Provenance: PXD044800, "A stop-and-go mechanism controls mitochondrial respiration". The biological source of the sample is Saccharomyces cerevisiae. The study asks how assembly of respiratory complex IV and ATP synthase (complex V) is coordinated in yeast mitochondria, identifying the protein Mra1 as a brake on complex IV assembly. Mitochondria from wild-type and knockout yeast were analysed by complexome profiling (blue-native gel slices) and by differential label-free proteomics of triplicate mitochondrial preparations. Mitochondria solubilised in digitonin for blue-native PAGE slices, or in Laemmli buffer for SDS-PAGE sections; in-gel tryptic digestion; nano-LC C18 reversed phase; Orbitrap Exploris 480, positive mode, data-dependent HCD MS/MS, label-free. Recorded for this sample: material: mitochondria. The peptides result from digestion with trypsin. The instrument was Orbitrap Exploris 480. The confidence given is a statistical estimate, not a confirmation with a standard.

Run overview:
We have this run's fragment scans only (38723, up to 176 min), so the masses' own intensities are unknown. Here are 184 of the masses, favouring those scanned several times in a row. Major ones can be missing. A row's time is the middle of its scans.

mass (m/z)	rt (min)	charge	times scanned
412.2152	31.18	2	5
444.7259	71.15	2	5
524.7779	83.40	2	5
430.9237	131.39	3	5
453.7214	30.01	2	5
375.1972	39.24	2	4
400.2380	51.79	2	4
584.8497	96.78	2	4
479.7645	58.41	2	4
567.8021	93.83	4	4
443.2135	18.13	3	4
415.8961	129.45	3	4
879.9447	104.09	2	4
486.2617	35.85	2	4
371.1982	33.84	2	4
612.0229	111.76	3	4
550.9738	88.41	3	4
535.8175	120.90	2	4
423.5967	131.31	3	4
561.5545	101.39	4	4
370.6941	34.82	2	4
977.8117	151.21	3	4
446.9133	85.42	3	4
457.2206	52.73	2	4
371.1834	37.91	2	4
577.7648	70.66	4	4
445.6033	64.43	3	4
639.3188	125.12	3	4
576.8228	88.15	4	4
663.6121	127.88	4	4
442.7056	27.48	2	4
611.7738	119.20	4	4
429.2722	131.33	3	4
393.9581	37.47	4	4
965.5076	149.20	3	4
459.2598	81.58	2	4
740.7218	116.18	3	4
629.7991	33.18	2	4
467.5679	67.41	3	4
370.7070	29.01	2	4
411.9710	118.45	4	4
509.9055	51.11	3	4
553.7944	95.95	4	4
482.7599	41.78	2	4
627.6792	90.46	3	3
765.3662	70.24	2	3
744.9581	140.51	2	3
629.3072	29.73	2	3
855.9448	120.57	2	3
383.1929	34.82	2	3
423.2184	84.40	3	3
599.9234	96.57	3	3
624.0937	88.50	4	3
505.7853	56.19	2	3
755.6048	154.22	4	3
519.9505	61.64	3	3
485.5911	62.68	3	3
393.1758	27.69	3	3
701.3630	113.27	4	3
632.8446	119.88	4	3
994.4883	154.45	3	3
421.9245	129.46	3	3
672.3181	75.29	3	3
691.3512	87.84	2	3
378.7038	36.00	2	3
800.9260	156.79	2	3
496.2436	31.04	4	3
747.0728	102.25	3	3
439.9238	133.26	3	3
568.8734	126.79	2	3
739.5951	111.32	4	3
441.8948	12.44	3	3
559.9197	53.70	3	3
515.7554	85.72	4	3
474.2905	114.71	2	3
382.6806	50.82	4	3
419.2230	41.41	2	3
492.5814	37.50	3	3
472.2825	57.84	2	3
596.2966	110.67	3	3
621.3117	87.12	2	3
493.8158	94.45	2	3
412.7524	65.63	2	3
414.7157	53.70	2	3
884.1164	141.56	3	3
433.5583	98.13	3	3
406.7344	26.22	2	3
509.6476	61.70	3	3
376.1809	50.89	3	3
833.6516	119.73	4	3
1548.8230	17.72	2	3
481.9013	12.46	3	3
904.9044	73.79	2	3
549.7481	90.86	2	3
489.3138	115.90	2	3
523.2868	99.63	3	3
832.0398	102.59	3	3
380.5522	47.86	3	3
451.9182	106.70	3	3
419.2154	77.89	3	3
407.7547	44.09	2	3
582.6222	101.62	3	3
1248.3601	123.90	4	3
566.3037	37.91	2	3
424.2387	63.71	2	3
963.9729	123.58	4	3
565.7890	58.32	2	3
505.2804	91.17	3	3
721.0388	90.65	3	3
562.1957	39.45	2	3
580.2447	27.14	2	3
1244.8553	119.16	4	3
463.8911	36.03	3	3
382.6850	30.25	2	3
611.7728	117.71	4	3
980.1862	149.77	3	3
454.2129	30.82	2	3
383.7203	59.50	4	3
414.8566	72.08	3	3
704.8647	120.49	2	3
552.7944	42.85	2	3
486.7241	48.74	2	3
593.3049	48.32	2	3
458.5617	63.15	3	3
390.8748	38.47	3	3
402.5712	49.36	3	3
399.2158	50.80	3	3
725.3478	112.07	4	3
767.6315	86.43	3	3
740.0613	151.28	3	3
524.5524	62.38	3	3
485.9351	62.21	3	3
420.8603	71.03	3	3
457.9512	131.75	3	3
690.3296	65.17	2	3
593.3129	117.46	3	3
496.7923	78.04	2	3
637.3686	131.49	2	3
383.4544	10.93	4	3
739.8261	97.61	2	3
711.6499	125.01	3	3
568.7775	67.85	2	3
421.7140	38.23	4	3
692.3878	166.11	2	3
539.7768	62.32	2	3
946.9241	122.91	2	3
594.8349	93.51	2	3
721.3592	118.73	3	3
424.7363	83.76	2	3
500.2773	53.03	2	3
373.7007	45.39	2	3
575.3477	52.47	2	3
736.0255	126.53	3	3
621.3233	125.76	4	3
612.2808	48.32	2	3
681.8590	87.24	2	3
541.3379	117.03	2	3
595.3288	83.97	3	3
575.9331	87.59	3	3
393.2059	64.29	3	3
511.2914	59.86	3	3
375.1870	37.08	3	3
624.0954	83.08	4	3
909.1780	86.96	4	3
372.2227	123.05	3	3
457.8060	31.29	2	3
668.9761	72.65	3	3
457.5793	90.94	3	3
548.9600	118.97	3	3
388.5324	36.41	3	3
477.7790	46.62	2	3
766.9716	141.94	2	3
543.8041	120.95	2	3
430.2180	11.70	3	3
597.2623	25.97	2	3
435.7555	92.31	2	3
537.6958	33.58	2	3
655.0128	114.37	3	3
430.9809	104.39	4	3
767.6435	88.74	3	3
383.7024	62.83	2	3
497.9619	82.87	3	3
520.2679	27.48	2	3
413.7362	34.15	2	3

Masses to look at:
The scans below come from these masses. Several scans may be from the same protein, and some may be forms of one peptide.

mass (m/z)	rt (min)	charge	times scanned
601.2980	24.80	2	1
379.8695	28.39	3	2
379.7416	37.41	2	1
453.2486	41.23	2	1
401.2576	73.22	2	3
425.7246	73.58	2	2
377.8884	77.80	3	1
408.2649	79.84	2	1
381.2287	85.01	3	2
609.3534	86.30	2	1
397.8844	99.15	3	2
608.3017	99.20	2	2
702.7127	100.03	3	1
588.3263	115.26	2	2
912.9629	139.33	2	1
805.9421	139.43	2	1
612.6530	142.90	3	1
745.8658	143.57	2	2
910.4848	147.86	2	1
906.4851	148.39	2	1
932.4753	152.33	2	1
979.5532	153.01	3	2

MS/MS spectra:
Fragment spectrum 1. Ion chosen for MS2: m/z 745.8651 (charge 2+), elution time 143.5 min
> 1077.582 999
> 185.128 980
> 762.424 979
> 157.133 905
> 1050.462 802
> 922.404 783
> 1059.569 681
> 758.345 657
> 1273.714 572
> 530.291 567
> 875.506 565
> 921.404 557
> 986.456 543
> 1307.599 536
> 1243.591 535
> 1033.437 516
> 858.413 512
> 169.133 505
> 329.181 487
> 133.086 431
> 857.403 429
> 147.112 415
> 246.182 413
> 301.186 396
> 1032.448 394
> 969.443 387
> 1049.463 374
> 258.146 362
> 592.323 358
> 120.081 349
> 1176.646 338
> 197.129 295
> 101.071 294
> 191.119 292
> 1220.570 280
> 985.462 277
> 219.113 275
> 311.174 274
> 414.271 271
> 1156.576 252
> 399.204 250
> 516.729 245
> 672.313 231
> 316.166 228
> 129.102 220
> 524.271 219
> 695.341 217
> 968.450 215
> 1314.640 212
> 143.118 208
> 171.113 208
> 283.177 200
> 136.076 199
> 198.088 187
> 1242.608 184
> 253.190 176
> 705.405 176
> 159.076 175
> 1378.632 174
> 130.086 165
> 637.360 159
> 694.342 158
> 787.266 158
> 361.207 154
Leading candidate: IASGIQYSM[Oxidation]YDVK (prob. 0.99)
Ion assignments:
101.071 → immonium Q
129.102 → y1-H2O
130.086 → y1-NH3
136.076 → immonium Y
147.112 → y1
157.133 → a2
185.128 → b2
246.182 → y2
258.146 → internal SGI
301.186 → a4
311.174 → b4-H2O
329.181 → b4
361.207 → y3
524.271 → y4
694.342 → y6-CH4SO
758.345 → y6
857.403 → y7-CH4SO
921.404 → y7
985.462 → y8-CH4SO
1032.448 → y8-NH3
1049.463 → y8

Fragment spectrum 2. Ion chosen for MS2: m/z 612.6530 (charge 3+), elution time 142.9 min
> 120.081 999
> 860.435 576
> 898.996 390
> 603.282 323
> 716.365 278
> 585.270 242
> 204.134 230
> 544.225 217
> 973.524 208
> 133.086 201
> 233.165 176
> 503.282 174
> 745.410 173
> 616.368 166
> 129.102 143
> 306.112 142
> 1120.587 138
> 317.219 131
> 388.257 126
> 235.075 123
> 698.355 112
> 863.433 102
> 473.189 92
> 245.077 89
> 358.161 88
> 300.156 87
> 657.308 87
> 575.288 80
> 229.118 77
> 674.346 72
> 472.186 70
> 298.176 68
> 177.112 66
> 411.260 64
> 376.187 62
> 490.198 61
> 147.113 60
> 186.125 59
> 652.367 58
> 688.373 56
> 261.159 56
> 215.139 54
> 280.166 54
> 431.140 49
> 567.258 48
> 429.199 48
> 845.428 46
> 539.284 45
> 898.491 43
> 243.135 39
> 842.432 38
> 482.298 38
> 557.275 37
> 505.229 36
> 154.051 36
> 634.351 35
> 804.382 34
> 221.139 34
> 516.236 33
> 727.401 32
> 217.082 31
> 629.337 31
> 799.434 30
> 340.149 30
Leading candidate: SM[Oxidation]APSIIFIDEIDAIGK (prob. 0.99)
Ion assignments:
120.081 → immonium F
129.102 → y1-H2O
147.113 → y1
186.125 → y2-H2O
204.134 → y2
215.139 → internal EI-CO
217.082 → internal DE-CO
229.118 → internal ID
233.165 → internal IF-CO
235.075 → b2
243.135 → internal EI
245.077 → internal DE
261.159 → internal IF
280.166 → internal PSI-H2O
298.176 → internal PSI
300.156 → internal IDA
306.112 → b3
317.219 → y3
340.149 → internal IDE-H2O
358.161 → internal IDE
376.187 → internal FID
388.257 → y4
411.260 → internal PSII
429.199 → internal EIDA
472.186 → b5-H2O
473.189 → internal DEID
490.198 → b5
503.282 → y5
505.229 → internal FIDE
539.284 → b6-CH4SO
575.288 → a6
585.270 → b6-H2O
603.282 → b6
616.368 → y6
652.367 → b7-CH4SO
688.373 → a7
698.355 → b7-H2O
716.365 → b7
727.401 → y7-H2O
745.410 → y7
799.434 → b8-CH4SO
842.432 → y8-H2O
845.428 → b8-H2O
860.435 → y8
863.433 → b8
973.524 → y9
1120.587 → y10

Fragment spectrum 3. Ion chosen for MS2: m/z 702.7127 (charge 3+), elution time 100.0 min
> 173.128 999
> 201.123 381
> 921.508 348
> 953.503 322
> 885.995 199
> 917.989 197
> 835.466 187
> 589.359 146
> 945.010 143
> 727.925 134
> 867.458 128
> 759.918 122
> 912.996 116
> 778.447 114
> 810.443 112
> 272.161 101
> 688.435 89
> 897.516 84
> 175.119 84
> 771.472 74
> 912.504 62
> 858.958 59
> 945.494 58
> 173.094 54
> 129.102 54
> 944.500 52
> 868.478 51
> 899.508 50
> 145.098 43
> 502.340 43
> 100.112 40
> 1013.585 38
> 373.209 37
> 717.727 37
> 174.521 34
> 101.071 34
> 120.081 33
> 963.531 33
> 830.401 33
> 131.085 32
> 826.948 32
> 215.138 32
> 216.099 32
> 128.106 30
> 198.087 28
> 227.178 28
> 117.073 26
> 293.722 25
Leading candidate: SIATNTGTK[Carbamidomethyl]DLQMVSLTLR (prob. 0.45); SIATNTGTKDLQM[Carbamidomethyl]VSLTLR (prob. 0.20)
Too few site-determining ions to place the modification firmly.
Ion assignments under the best match:
101.071 → immonium Q
145.098 → internal AT-CO
173.094 → internal AT
173.128 → a2
175.119 → y1
198.087 → internal TN-H2O
201.123 → b2
215.138 → internal LT
216.099 → internal TN
272.161 → b3
373.209 → b4
502.340 → y4
688.435 → y6
759.918 → y13 2+
810.443 → y14 2+
858.958 → y15-NH3 2+
867.458 → y15 2+
917.989 → y16 2+
944.500 → y17-H2O 2+
953.503 → y17 2+

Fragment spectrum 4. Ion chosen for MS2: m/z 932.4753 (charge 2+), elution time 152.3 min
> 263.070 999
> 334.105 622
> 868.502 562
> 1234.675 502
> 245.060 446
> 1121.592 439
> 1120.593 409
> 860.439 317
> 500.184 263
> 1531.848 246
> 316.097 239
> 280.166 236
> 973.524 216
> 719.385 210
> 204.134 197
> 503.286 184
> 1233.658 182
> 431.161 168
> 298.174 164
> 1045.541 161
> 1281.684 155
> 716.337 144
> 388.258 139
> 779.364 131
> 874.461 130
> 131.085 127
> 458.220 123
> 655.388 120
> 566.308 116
Compared with scan 2, this peptide measures about 28.00 Da heavier. The peaks in common include scan 2's y2, y4, y5, y8, y9 and y10. Shifted by that mass: that scan's b2 to 263.070, b3 to 334.105.
Leading candidate: [Formyl]-SM[Oxidation]APSIIFIDEIDAIGK (prob. 0.85)
Ion assignments:
204.134 → y2
245.060 → b2-H2O
263.070 → b2
280.166 → internal PSI-H2O
298.174 → internal PSI
316.097 → b3-H2O
334.105 → b3
388.258 → y4
431.161 → b4
500.184 → b5-H2O
503.286 → y5
860.439 → y8
973.524 → y9
1120.593 → y10
1121.592 → y10 13C
1233.658 → y11

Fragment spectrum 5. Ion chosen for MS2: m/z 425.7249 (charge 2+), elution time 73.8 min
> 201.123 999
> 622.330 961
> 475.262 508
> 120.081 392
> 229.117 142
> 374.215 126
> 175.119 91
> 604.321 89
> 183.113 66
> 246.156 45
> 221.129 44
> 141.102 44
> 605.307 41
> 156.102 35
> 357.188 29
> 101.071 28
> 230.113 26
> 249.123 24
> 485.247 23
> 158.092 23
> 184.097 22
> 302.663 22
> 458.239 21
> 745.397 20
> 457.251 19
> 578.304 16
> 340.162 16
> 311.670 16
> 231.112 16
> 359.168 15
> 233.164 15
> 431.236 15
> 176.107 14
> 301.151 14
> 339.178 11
Leading candidate: DLFTQAR (prob. 0.99)
Ion assignments:
101.071 → immonium Q
120.081 → immonium F
158.092 → y1-NH3
175.119 → y1
201.123 → a2
221.129 → internal FT-CO
229.117 → b2
230.113 → internal TQ
231.112 → internal FT-H2O
246.156 → y2
249.123 → internal FT
301.151 → internal TQA
302.663 → y5-H2O 2+
311.670 → y5 2+
357.188 → y3-NH3
374.215 → y3
457.251 → y4-H2O
458.239 → y4-NH3
475.262 → y4
604.321 → y5-H2O
605.307 → y5-NH3
622.330 → y5

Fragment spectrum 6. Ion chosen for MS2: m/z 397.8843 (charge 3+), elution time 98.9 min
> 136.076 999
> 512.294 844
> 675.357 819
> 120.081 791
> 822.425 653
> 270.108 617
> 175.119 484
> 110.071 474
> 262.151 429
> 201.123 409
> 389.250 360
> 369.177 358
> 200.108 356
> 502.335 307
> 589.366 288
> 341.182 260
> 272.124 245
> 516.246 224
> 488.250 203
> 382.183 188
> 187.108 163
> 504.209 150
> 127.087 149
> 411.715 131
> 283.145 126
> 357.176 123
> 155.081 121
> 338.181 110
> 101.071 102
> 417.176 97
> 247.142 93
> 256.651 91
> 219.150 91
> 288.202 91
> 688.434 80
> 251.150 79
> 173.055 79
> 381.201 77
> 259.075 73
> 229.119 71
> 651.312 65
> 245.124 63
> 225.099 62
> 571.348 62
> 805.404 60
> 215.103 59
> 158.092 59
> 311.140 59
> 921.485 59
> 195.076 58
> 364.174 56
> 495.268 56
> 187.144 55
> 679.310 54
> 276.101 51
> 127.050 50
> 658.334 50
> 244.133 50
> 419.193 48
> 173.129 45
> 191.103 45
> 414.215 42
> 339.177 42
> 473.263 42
Leading candidate: DLQM[Oxidation]VSLTLR (prob. 0.99)
Ion assignments:
101.071 → immonium Q
158.092 → y1-NH3
175.119 → y1
201.123 → a2
229.119 → b2
288.202 → y2
357.176 → b3
389.250 → y3
473.263 → y8-H2O 2+
502.335 → y4
504.209 → b4
589.366 → y5
688.434 → y6

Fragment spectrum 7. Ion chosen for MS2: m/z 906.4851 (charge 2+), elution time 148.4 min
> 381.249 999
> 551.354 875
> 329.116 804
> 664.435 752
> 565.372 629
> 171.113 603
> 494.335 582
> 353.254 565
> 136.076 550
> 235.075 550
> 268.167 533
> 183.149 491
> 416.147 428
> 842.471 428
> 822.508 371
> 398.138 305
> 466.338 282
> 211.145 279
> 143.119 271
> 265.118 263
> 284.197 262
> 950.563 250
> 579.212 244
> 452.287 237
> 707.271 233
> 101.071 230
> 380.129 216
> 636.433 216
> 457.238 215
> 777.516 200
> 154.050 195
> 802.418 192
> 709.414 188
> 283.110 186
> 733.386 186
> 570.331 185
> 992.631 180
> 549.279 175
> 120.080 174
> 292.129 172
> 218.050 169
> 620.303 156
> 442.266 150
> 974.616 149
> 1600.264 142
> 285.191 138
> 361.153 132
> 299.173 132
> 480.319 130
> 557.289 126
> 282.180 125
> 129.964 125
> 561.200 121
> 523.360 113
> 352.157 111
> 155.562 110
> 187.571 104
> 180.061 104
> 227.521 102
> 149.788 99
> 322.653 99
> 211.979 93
Leading candidate: VALPIGIIASGIQYSM[Oxidation]Y (prob. 0.99)
Ion assignments:
101.071 → immonium Q
136.076 → immonium Y
143.119 → a2
171.113 → b2
183.149 → internal LP-CO
211.145 → internal LP
235.075 → internal SM[Oxidation]
265.118 → y2-CH4SO
268.167 → internal PIG
282.180 → internal ALP
284.197 → b3
292.129 → internal QY
299.173 → internal GIQ
329.116 → y2
353.254 → a4
381.249 → b4
398.138 → y3-H2O
416.147 → y3
466.338 → a5
494.335 → b5
523.360 → a6
551.354 → b6
561.200 → y4-H2O
565.372 → internal PIGIIA
579.212 → y4
664.435 → b7
707.271 → y5
777.516 → b8
974.616 → b11-H2O
992.631 → b11

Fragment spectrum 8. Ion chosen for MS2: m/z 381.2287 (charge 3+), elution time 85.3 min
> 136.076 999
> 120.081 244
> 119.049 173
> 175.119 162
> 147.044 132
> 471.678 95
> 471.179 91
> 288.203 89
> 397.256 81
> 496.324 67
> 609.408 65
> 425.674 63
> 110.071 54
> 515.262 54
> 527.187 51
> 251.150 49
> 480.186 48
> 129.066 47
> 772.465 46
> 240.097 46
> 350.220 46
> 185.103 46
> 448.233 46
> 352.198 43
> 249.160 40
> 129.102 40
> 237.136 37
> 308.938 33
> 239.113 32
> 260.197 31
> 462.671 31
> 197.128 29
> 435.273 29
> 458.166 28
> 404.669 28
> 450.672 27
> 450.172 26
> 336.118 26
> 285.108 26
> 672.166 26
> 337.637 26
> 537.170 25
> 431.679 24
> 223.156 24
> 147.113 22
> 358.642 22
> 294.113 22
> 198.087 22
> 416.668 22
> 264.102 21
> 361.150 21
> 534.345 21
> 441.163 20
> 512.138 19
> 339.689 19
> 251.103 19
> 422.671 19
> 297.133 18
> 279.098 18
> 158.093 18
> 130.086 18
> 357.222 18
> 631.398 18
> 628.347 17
Leading candidate: QQIYLVHLK (prob. 0.99)
Ion assignments:
110.071 → immonium H
129.102 → y1-H2O
130.086 → y1-NH3
136.076 → immonium Y
147.113 → y1
223.156 → internal HL-CO
237.136 → internal VH
239.113 → b2-H2O
240.097 → b2-NH3
251.150 → internal HL
260.197 → y2
350.220 → internal LVH
352.198 → b3-H2O
397.256 → y3
496.324 → y4
515.262 → b4-H2O
609.408 → y5
628.347 → b5-H2O
772.465 → y6

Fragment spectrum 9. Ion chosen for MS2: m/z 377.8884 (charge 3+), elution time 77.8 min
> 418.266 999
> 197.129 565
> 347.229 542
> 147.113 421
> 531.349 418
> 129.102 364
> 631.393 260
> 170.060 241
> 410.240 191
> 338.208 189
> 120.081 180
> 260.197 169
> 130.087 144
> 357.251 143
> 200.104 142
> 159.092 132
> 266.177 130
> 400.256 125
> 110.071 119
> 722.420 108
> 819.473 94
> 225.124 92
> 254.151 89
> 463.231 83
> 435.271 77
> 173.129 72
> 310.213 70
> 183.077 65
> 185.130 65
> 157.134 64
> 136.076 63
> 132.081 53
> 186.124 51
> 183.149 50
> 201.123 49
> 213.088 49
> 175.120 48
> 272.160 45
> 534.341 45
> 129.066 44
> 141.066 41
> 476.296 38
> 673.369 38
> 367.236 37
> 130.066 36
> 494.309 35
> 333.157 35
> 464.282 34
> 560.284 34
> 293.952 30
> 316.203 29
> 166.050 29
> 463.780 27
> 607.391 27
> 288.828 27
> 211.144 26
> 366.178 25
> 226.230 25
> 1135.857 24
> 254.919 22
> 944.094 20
Leading candidate: AQLPDIHPIK (prob. 0.99)
Ion assignments:
110.071 → immonium H
129.102 → y1-H2O
130.087 → y1-NH3
147.113 → y1
183.077 → b2-NH3
200.104 → b2
260.197 → y2
357.251 → y3
366.178 → internal DIH
410.240 → b4
463.231 → internal PDIH
476.296 → y4-H2O
494.309 → y4
560.284 → internal PDIHP
607.391 → y5
673.369 → internal PDIHPI
722.420 → y6
819.473 → y7

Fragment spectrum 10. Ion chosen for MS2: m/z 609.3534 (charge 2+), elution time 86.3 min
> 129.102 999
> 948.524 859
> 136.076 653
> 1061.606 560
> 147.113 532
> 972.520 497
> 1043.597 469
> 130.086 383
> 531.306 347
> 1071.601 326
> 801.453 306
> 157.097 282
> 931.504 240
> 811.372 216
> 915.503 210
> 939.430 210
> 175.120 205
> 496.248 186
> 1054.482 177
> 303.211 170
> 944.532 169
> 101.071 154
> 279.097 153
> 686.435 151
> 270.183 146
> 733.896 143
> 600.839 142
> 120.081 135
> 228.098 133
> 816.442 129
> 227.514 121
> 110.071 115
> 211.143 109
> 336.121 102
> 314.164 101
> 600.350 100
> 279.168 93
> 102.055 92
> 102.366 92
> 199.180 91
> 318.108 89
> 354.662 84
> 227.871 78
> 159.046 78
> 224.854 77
Leading candidate: GVIFDRINGVK (prob. 0.99)
Ion assignments:
120.081 → immonium F
129.102 → a2
130.086 → y1-NH3
147.113 → y1
157.097 → b2
270.183 → b3
531.306 → y9 2+
600.350 → precursor-H2O 2+
600.839 → precursor-NH3 2+
686.435 → y6
801.453 → b7
915.503 → b8
931.504 → y8-NH3
944.532 → a9
948.524 → y8
972.520 → b9
1043.597 → y9-H2O
1061.606 → y9
1071.601 → b10

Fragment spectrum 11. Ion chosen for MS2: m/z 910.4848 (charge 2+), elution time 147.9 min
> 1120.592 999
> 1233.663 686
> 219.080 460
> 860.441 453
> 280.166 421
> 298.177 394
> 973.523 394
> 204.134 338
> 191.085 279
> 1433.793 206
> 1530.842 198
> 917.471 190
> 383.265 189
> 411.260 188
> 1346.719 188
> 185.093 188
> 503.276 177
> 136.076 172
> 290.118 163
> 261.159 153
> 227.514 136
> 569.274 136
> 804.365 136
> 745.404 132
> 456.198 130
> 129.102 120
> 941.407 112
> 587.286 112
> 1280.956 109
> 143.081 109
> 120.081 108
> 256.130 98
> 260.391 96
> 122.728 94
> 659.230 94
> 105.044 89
Compared with scan 2, this peptide measures about 15.98 Da lighter. The peaks in common include that scan's y2, y5, y7, y8, y9 and y10. Shifted by that mass: scan 2's b6 to 587.286.
Leading candidate: SMAPSIIFIDEIDAIGK (prob. 0.90)
Ion assignments:
120.081 → immonium F
129.102 → y1-H2O
185.093 → internal PS
191.085 → a2
204.134 → y2
219.080 → b2
256.130 → internal APS
261.159 → internal IF
280.166 → internal PSI-H2O
290.118 → b3
298.177 → internal PSI
411.260 → internal PSII
456.198 → b5-H2O
503.276 → y5
569.274 → b6-H2O
587.286 → b6
745.404 → y7
860.441 → y8
973.523 → y9
1120.592 → y10
1233.663 → y11
1433.793 → y13
1530.842 → y14

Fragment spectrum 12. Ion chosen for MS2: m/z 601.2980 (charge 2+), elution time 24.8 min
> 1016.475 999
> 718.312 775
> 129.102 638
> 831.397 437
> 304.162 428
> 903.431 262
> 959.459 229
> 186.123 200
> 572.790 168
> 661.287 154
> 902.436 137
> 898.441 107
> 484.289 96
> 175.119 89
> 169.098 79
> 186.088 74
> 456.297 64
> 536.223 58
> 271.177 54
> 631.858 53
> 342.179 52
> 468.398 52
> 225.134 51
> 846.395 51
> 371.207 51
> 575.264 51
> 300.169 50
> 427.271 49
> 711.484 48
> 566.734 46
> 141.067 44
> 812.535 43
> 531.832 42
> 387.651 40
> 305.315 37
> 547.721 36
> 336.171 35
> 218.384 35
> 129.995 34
Leading candidate: GKGGALGGANDER (prob. 0.99)
Ion assignments:
169.098 → b2-NH3
175.119 → y1
186.088 → internal AN
186.123 → b2
225.134 → b3-H2O
300.169 → b4
304.162 → y2
371.207 → b5
456.297 → a6
484.289 → b6
572.790 → y12 2+
661.287 → y6
718.312 → y7
831.397 → y8
898.441 → b11
902.436 → y9
959.459 → y10
1016.475 → y11

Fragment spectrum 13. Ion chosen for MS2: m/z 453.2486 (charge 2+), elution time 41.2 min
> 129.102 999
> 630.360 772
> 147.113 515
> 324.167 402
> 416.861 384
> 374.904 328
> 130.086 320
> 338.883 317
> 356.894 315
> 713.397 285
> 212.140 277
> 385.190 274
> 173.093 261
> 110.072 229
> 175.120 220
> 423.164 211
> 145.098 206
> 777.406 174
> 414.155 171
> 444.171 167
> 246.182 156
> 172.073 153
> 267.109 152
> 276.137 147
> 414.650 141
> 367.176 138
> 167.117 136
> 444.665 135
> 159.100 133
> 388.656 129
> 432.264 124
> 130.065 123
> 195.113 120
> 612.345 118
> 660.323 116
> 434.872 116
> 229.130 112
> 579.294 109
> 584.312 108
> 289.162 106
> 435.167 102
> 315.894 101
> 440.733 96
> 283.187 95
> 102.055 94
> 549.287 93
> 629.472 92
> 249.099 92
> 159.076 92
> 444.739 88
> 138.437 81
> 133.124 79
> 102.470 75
Leading candidate: KM[Oxidation]PTWVK (prob. 0.99)
Ion assignments:
129.102 → y1-H2O
130.086 → y1-NH3
147.113 → y1
212.140 → b2-CH4SO
246.182 → y2
276.137 → b2
367.176 → internal PTW-H2O
385.190 → internal PTW
432.264 → y3
444.739 → precursor-NH3 2+
612.345 → y5-H2O
630.360 → y5
660.323 → b5
713.397 → y6-CH4SO
777.406 → y6

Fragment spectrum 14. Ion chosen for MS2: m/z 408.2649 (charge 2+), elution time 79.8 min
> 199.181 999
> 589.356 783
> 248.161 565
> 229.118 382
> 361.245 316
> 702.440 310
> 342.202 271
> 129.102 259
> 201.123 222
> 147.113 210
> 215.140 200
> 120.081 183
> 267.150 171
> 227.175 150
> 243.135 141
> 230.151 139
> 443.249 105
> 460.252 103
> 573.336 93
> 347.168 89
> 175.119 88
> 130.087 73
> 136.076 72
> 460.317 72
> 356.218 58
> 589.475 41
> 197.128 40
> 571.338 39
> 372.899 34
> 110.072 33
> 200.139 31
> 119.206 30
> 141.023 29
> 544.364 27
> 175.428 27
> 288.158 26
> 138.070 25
Leading candidate: no confident match

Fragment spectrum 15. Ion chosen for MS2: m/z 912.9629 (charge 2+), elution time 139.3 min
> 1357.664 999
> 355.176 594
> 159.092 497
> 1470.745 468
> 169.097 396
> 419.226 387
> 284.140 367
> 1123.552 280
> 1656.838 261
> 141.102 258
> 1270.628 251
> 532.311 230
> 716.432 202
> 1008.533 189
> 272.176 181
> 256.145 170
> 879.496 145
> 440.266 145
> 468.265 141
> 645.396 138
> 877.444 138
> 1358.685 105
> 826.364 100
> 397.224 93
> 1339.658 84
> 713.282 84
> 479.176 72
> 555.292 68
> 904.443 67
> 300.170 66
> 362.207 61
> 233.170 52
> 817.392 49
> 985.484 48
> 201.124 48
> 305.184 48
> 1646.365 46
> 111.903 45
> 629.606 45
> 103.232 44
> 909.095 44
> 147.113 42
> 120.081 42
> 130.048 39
Leading candidate: APWISFDEYALIGGGTK (prob. 0.99)
Ion assignments:
120.081 → immonium F
141.102 → a2
147.113 → y1
159.092 → immonium W
169.097 → b2
201.124 → internal IS
256.145 → internal PW-CO
272.176 → internal WI-CO
284.140 → internal PW
300.170 → internal WI
305.184 → y3
355.176 → b3
362.207 → y4
397.224 → internal PWI
419.226 → y5
440.266 → a4
468.265 → b4
479.176 → internal SFDE
532.311 → y6
555.292 → b5
645.396 → y7
716.432 → y8
817.392 → b7
877.444 → y16 2+
879.496 → y9
904.443 → precursor-NH3 2+
1008.533 → y10
1123.552 → y11
1270.628 → y12
1339.658 → y13-H2O
1357.664 → y13
1470.745 → y14
1656.838 → y15

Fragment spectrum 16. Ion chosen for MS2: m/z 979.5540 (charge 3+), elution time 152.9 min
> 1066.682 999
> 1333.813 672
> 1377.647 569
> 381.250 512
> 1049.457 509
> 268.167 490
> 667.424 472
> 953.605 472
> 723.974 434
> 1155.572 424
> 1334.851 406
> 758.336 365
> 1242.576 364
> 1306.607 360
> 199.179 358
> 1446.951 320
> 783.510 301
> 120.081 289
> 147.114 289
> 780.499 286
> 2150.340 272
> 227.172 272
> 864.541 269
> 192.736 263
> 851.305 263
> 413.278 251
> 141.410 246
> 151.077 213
Against scan 1, the neutral mass is about 1445.92 Da heavier. The peaks in common include scan 1's y1, y6 and y8.
Leading candidate: LIDVITKVALPIGIIASGIQYSM[Oxidation]YDVK (prob. 0.90)
Ion assignments:
147.114 → y1
199.179 → a2
227.172 → b2
268.167 → internal PIG
381.250 → internal VALP
667.424 → b13 2+
723.974 → b14 2+
758.336 → y6
780.499 → b15 2+
783.510 → b7
864.541 → b8-H2O
953.605 → b9
1049.457 → y8
1066.682 → b10
1155.572 → y10-CH4SO
1306.607 → y11
1377.647 → y12
1446.951 → b14

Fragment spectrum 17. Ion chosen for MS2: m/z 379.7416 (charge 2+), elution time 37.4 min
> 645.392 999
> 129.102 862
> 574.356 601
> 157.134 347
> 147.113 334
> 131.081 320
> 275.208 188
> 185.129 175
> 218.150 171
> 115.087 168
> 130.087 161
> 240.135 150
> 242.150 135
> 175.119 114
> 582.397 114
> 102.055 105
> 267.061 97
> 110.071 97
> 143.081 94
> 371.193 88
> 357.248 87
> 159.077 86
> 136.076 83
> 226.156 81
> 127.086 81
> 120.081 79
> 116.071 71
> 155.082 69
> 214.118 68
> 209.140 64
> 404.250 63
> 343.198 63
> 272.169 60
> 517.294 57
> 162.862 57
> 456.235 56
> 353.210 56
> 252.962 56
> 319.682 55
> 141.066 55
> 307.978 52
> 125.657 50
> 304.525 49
Leading candidate: IAGLEKK (prob. 0.99)
Ion assignments:
102.055 → immonium E
129.102 → y1-H2O
130.087 → y1-NH3
147.113 → y1
157.134 → a2
185.129 → b2
242.150 → b3
275.208 → y2
371.193 → internal AGLE
404.250 → y3
574.356 → y5
645.392 → y6

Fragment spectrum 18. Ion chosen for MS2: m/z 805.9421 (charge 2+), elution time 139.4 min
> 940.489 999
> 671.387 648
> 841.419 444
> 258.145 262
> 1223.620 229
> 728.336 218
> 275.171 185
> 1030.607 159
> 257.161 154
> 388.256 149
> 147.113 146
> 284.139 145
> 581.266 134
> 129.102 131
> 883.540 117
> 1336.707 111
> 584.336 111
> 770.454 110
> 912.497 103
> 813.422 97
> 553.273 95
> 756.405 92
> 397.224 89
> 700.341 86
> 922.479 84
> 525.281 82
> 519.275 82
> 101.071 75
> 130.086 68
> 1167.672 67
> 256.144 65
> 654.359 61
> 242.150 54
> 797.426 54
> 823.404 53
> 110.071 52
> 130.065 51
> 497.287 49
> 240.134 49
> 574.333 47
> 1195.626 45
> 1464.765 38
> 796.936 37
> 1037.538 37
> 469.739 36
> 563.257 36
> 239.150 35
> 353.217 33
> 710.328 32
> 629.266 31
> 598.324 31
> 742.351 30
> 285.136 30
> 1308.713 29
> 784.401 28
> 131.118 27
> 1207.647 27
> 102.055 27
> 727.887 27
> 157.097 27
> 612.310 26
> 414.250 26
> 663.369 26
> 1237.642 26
Leading candidate: VGEGTHFLVPWLQK (prob. 0.90)
Ion assignments:
101.071 → immonium Q
102.055 → immonium E
110.071 → immonium H
129.102 → a2
130.086 → y1-NH3
147.113 → y1
157.097 → b2
242.150 → internal LQ
256.144 → internal PW-CO
257.161 → y2-H2O
258.145 → a3
275.171 → y2
284.139 → internal PW
285.136 → internal HF
388.256 → y3
397.224 → internal PWL
497.287 → internal HFLV
519.275 → b10 2+
525.281 → internal PWLQ
553.273 → a6
563.257 → b6-H2O
574.333 → y4
581.266 → b6
584.336 → y9 2+
612.310 → b11 2+
654.359 → y5-NH3
663.369 → y11 2+
671.387 → y5
700.341 → a7
710.328 → b7-H2O
727.887 → y12 2+
728.336 → b7
756.405 → y13 2+
770.454 → y6
796.936 → precursor-H2O 2+
797.426 → precursor-NH3 2+
813.422 → a8
823.404 → b8-H2O
841.419 → b8
883.540 → y7
912.497 → a9
922.479 → b9-H2O
940.489 → b9
1030.607 → y8
1037.538 → b10
1167.672 → y9
1195.626 → a11
1223.620 → b11
1308.713 → y11-NH3
1336.707 → b12
1464.765 → b13

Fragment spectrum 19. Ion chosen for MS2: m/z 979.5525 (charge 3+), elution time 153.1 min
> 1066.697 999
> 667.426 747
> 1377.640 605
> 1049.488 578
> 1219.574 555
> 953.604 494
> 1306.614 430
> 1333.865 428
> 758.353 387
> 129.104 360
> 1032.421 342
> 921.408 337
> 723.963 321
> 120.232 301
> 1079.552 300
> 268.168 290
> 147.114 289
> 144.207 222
Same precursor as scan 16 and at about the same time. The peaks in common include that scan's b9, b10, b13 2+, b14 2+, y1, y6, y11 and y12.
Leading candidate: LIDVITKVALPIGIIASGIQYSM[Oxidation]YDVK (prob. 0.90)
Ion assignments:
129.104 → y1-H2O
147.114 → y1
268.168 → internal PIG
667.426 → b13 2+
723.963 → b14 2+
758.353 → y6
921.408 → y7
953.604 → b9
1032.421 → y8-NH3
1049.488 → y8
1066.697 → b10
1219.574 → y10
1306.614 → y11
1333.865 → b13
1377.640 → y12

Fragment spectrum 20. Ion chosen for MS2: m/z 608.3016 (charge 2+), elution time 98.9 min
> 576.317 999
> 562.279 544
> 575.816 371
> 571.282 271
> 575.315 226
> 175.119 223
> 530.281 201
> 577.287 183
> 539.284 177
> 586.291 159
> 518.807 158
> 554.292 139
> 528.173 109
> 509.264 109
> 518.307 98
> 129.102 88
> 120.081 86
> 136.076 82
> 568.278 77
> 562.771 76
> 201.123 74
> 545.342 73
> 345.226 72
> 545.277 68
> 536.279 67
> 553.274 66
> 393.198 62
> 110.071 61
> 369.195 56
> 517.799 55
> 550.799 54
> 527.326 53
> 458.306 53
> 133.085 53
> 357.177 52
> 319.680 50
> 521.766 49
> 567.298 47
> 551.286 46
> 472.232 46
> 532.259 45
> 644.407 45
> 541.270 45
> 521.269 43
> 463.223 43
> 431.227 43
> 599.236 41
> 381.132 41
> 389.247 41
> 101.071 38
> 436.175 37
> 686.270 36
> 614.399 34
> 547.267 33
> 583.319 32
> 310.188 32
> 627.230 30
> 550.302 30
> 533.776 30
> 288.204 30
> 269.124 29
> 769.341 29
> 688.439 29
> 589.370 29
Leading candidate: DLQM[Oxidation]VSLTLR with an aluminium ion in place of three protons (+23.958 Da) (unlocalised) (prob. 0.40)
Ion assignments:
101.071 → immonium Q
175.119 → y1
288.204 → y2
381.132 → b3
389.247 → y3
528.173 → b4
589.370 → y5
627.230 → b5
688.439 → y6

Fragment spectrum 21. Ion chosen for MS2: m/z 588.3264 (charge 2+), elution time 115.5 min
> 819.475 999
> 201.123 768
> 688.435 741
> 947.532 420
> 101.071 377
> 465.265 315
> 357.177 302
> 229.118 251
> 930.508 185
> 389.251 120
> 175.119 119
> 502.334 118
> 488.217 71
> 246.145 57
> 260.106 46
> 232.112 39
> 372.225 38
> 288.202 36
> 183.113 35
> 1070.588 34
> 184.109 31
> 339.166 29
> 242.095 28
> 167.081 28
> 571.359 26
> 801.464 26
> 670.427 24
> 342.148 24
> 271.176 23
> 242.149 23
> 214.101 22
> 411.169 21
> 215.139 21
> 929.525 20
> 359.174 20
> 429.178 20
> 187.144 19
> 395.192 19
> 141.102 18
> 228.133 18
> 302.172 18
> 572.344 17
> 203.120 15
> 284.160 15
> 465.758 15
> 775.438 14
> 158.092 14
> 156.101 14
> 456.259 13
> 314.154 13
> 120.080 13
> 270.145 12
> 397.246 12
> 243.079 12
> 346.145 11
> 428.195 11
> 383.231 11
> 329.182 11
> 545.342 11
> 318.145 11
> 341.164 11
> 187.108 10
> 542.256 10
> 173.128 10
Against scan 6, the neutral mass is about 15.99 Da lighter. Shared peaks include that scan's b2, b3, y1, y2, y3, y4 and y6. Moved by the same mass: that scan's b4 to 488.217.
Leading candidate: DLQMVSLTLR (prob. 0.99)
Ion assignments:
101.071 → immonium Q
158.092 → y1-NH3
175.119 → y1
187.108 → internal VS
187.144 → internal LT-CO
201.123 → a2
215.139 → internal LT
229.118 → b2
232.112 → internal QM-CO
242.149 → internal LQ
260.106 → internal QM
271.176 → y2-NH3
284.160 → internal SLT-H2O
288.202 → y2
302.172 → internal SLT
318.145 → internal MVS
329.182 → a3
339.166 → b3-H2O
357.177 → b3
359.174 → internal QMV
372.225 → y3-NH3
389.251 → y3
465.265 → y8-H2O 2+
465.758 → y8-NH3 2+
488.217 → b4
502.334 → y4
571.359 → y5-H2O
572.344 → y5-NH3
670.427 → y6-H2O
688.435 → y6
801.464 → y7-H2O
819.475 → y7
929.525 → y8-H2O
930.508 → y8-NH3
947.532 → y8

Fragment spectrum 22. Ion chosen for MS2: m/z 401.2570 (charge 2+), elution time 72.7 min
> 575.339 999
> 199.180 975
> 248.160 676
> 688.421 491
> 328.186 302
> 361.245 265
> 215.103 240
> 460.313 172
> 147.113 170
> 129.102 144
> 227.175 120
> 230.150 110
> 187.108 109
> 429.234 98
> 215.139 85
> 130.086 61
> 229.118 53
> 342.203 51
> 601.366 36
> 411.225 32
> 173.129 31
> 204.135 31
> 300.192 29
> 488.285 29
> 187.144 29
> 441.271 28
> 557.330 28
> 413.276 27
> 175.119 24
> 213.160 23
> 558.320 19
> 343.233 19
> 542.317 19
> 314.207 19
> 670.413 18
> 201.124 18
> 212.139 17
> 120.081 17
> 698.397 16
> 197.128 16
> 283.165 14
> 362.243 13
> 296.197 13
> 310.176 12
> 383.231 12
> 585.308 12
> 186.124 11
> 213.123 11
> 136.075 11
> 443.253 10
Leading candidate: LIDVITK (prob. 0.99)
Ion assignments:
129.102 → y1-H2O
130.086 → y1-NH3
147.113 → y1
187.108 → internal DV-CO
187.144 → internal IT-CO
197.128 → internal IT-H2O
199.180 → a2
201.124 → internal ID-CO
213.160 → internal VI
215.103 → internal DV
215.139 → internal IT
227.175 → b2
229.118 → internal ID
230.150 → y2-H2O
248.160 → y2
314.207 → a3
328.186 → internal IDV
342.203 → b3
343.233 → y3-H2O
361.245 → y3
413.276 → a4
429.234 → internal DVIT
441.271 → b4
460.313 → y4
557.330 → y5-H2O
575.339 → y5
670.413 → y6-H2O
688.421 → y6

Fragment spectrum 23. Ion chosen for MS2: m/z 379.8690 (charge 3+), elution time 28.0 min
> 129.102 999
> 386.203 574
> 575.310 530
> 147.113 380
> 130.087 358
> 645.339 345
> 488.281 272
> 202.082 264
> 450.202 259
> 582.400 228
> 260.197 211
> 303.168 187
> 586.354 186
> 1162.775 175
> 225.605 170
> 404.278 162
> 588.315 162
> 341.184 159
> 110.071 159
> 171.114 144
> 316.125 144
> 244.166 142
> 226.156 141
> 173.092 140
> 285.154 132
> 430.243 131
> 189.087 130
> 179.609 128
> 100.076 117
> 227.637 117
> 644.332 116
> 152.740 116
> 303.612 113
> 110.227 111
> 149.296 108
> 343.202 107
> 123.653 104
Leading candidate: KSSM[Oxidation]LSNNIK (prob. 0.99)
Ion assignments:
129.102 → y1-H2O
130.087 → y1-NH3
147.113 → y1
225.605 → b4 2+
260.197 → y2
285.154 → b3-H2O
303.168 → b3
316.125 → internal SNN
386.203 → b4-CH4SO
450.202 → b4
488.281 → y4
575.310 → y5

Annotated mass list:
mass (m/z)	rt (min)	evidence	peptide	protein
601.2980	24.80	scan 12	GKGGALGGANDER	AFG3
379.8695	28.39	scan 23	KSSM[Oxidation]LSNNIK	MRPS9
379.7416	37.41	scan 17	IAGLEKK	AFG3 (or a close relative)
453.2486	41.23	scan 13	KM[Oxidation]PTWVK	MRPS9
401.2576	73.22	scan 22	LIDVITK	PHB1 (or a close relative)
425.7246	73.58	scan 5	DLFTQAR	AFG3
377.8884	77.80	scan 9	AQLPDIHPIK	MRPL7
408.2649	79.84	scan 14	no label	-
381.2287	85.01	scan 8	QQIYLVHLK	AFG3
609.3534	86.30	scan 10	GVIFDRINGVK	PHB1
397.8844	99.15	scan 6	DLQM[Oxidation]VSLTLR	PHB1
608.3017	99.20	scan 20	DLQM[Oxidation]VSLTLR with an aluminium ion in place of three protons (+23.958 Da); the site is not settled (only a guess)	PHB1, if the peptide is right
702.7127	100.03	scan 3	SIATNTGTK[Carbamidomethyl]DLQMVSLTLR (only a guess)	PHB1, if the peptide is right
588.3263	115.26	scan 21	DLQMVSLTLR	PHB1
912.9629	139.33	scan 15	APWISFDEYALIGGGTK	MRPS9
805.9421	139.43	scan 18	VGEGTHFLVPWLQK	PHB1
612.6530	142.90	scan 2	SM[Oxidation]APSIIFIDEIDAIGK	AFG3
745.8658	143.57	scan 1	IASGIQYSM[Oxidation]YDVK	PHB1
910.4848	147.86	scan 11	SMAPSIIFIDEIDAIGK	AFG3
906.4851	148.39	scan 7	VALPIGIIASGIQYSM[Oxidation]Y	PHB1
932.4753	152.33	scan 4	[Formyl]-SM[Oxidation]APSIIFIDEIDAIGK	AFG3
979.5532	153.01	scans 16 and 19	LIDVITKVALPIGIIASGIQYSM[Oxidation]YDVK	PHB1

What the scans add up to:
- Scans 1, 6, 7, 10, 16, 18, 19, 21 and 22: 7 peptides of Prohibitin-1 (PHB1, P40961). These scans cover residues 7-33, 38-48, 52-65 and 86-95 of its 287 residues. 1 of the peptides could also come from a close relative. Scans 3 and 20 may belong here too.
- Scans 2, 4, 5, 8, 11, 12 and 17: 5 peptides of Mitochondrial inner membrane m-AAA protease component YTA10 (AFG3, P39925). These scans cover residues 371-394, 397-409, 466-474 and 537-543 of its 761 residues. 1 of the peptides could also come from a close relative.
- Scans 13, 15 and 23: 3 peptides of Small ribosomal subunit protein uS9m (MRPS9, P38120). These scans cover residues 81-97, 135-144 and 271-277 of its 278 residues.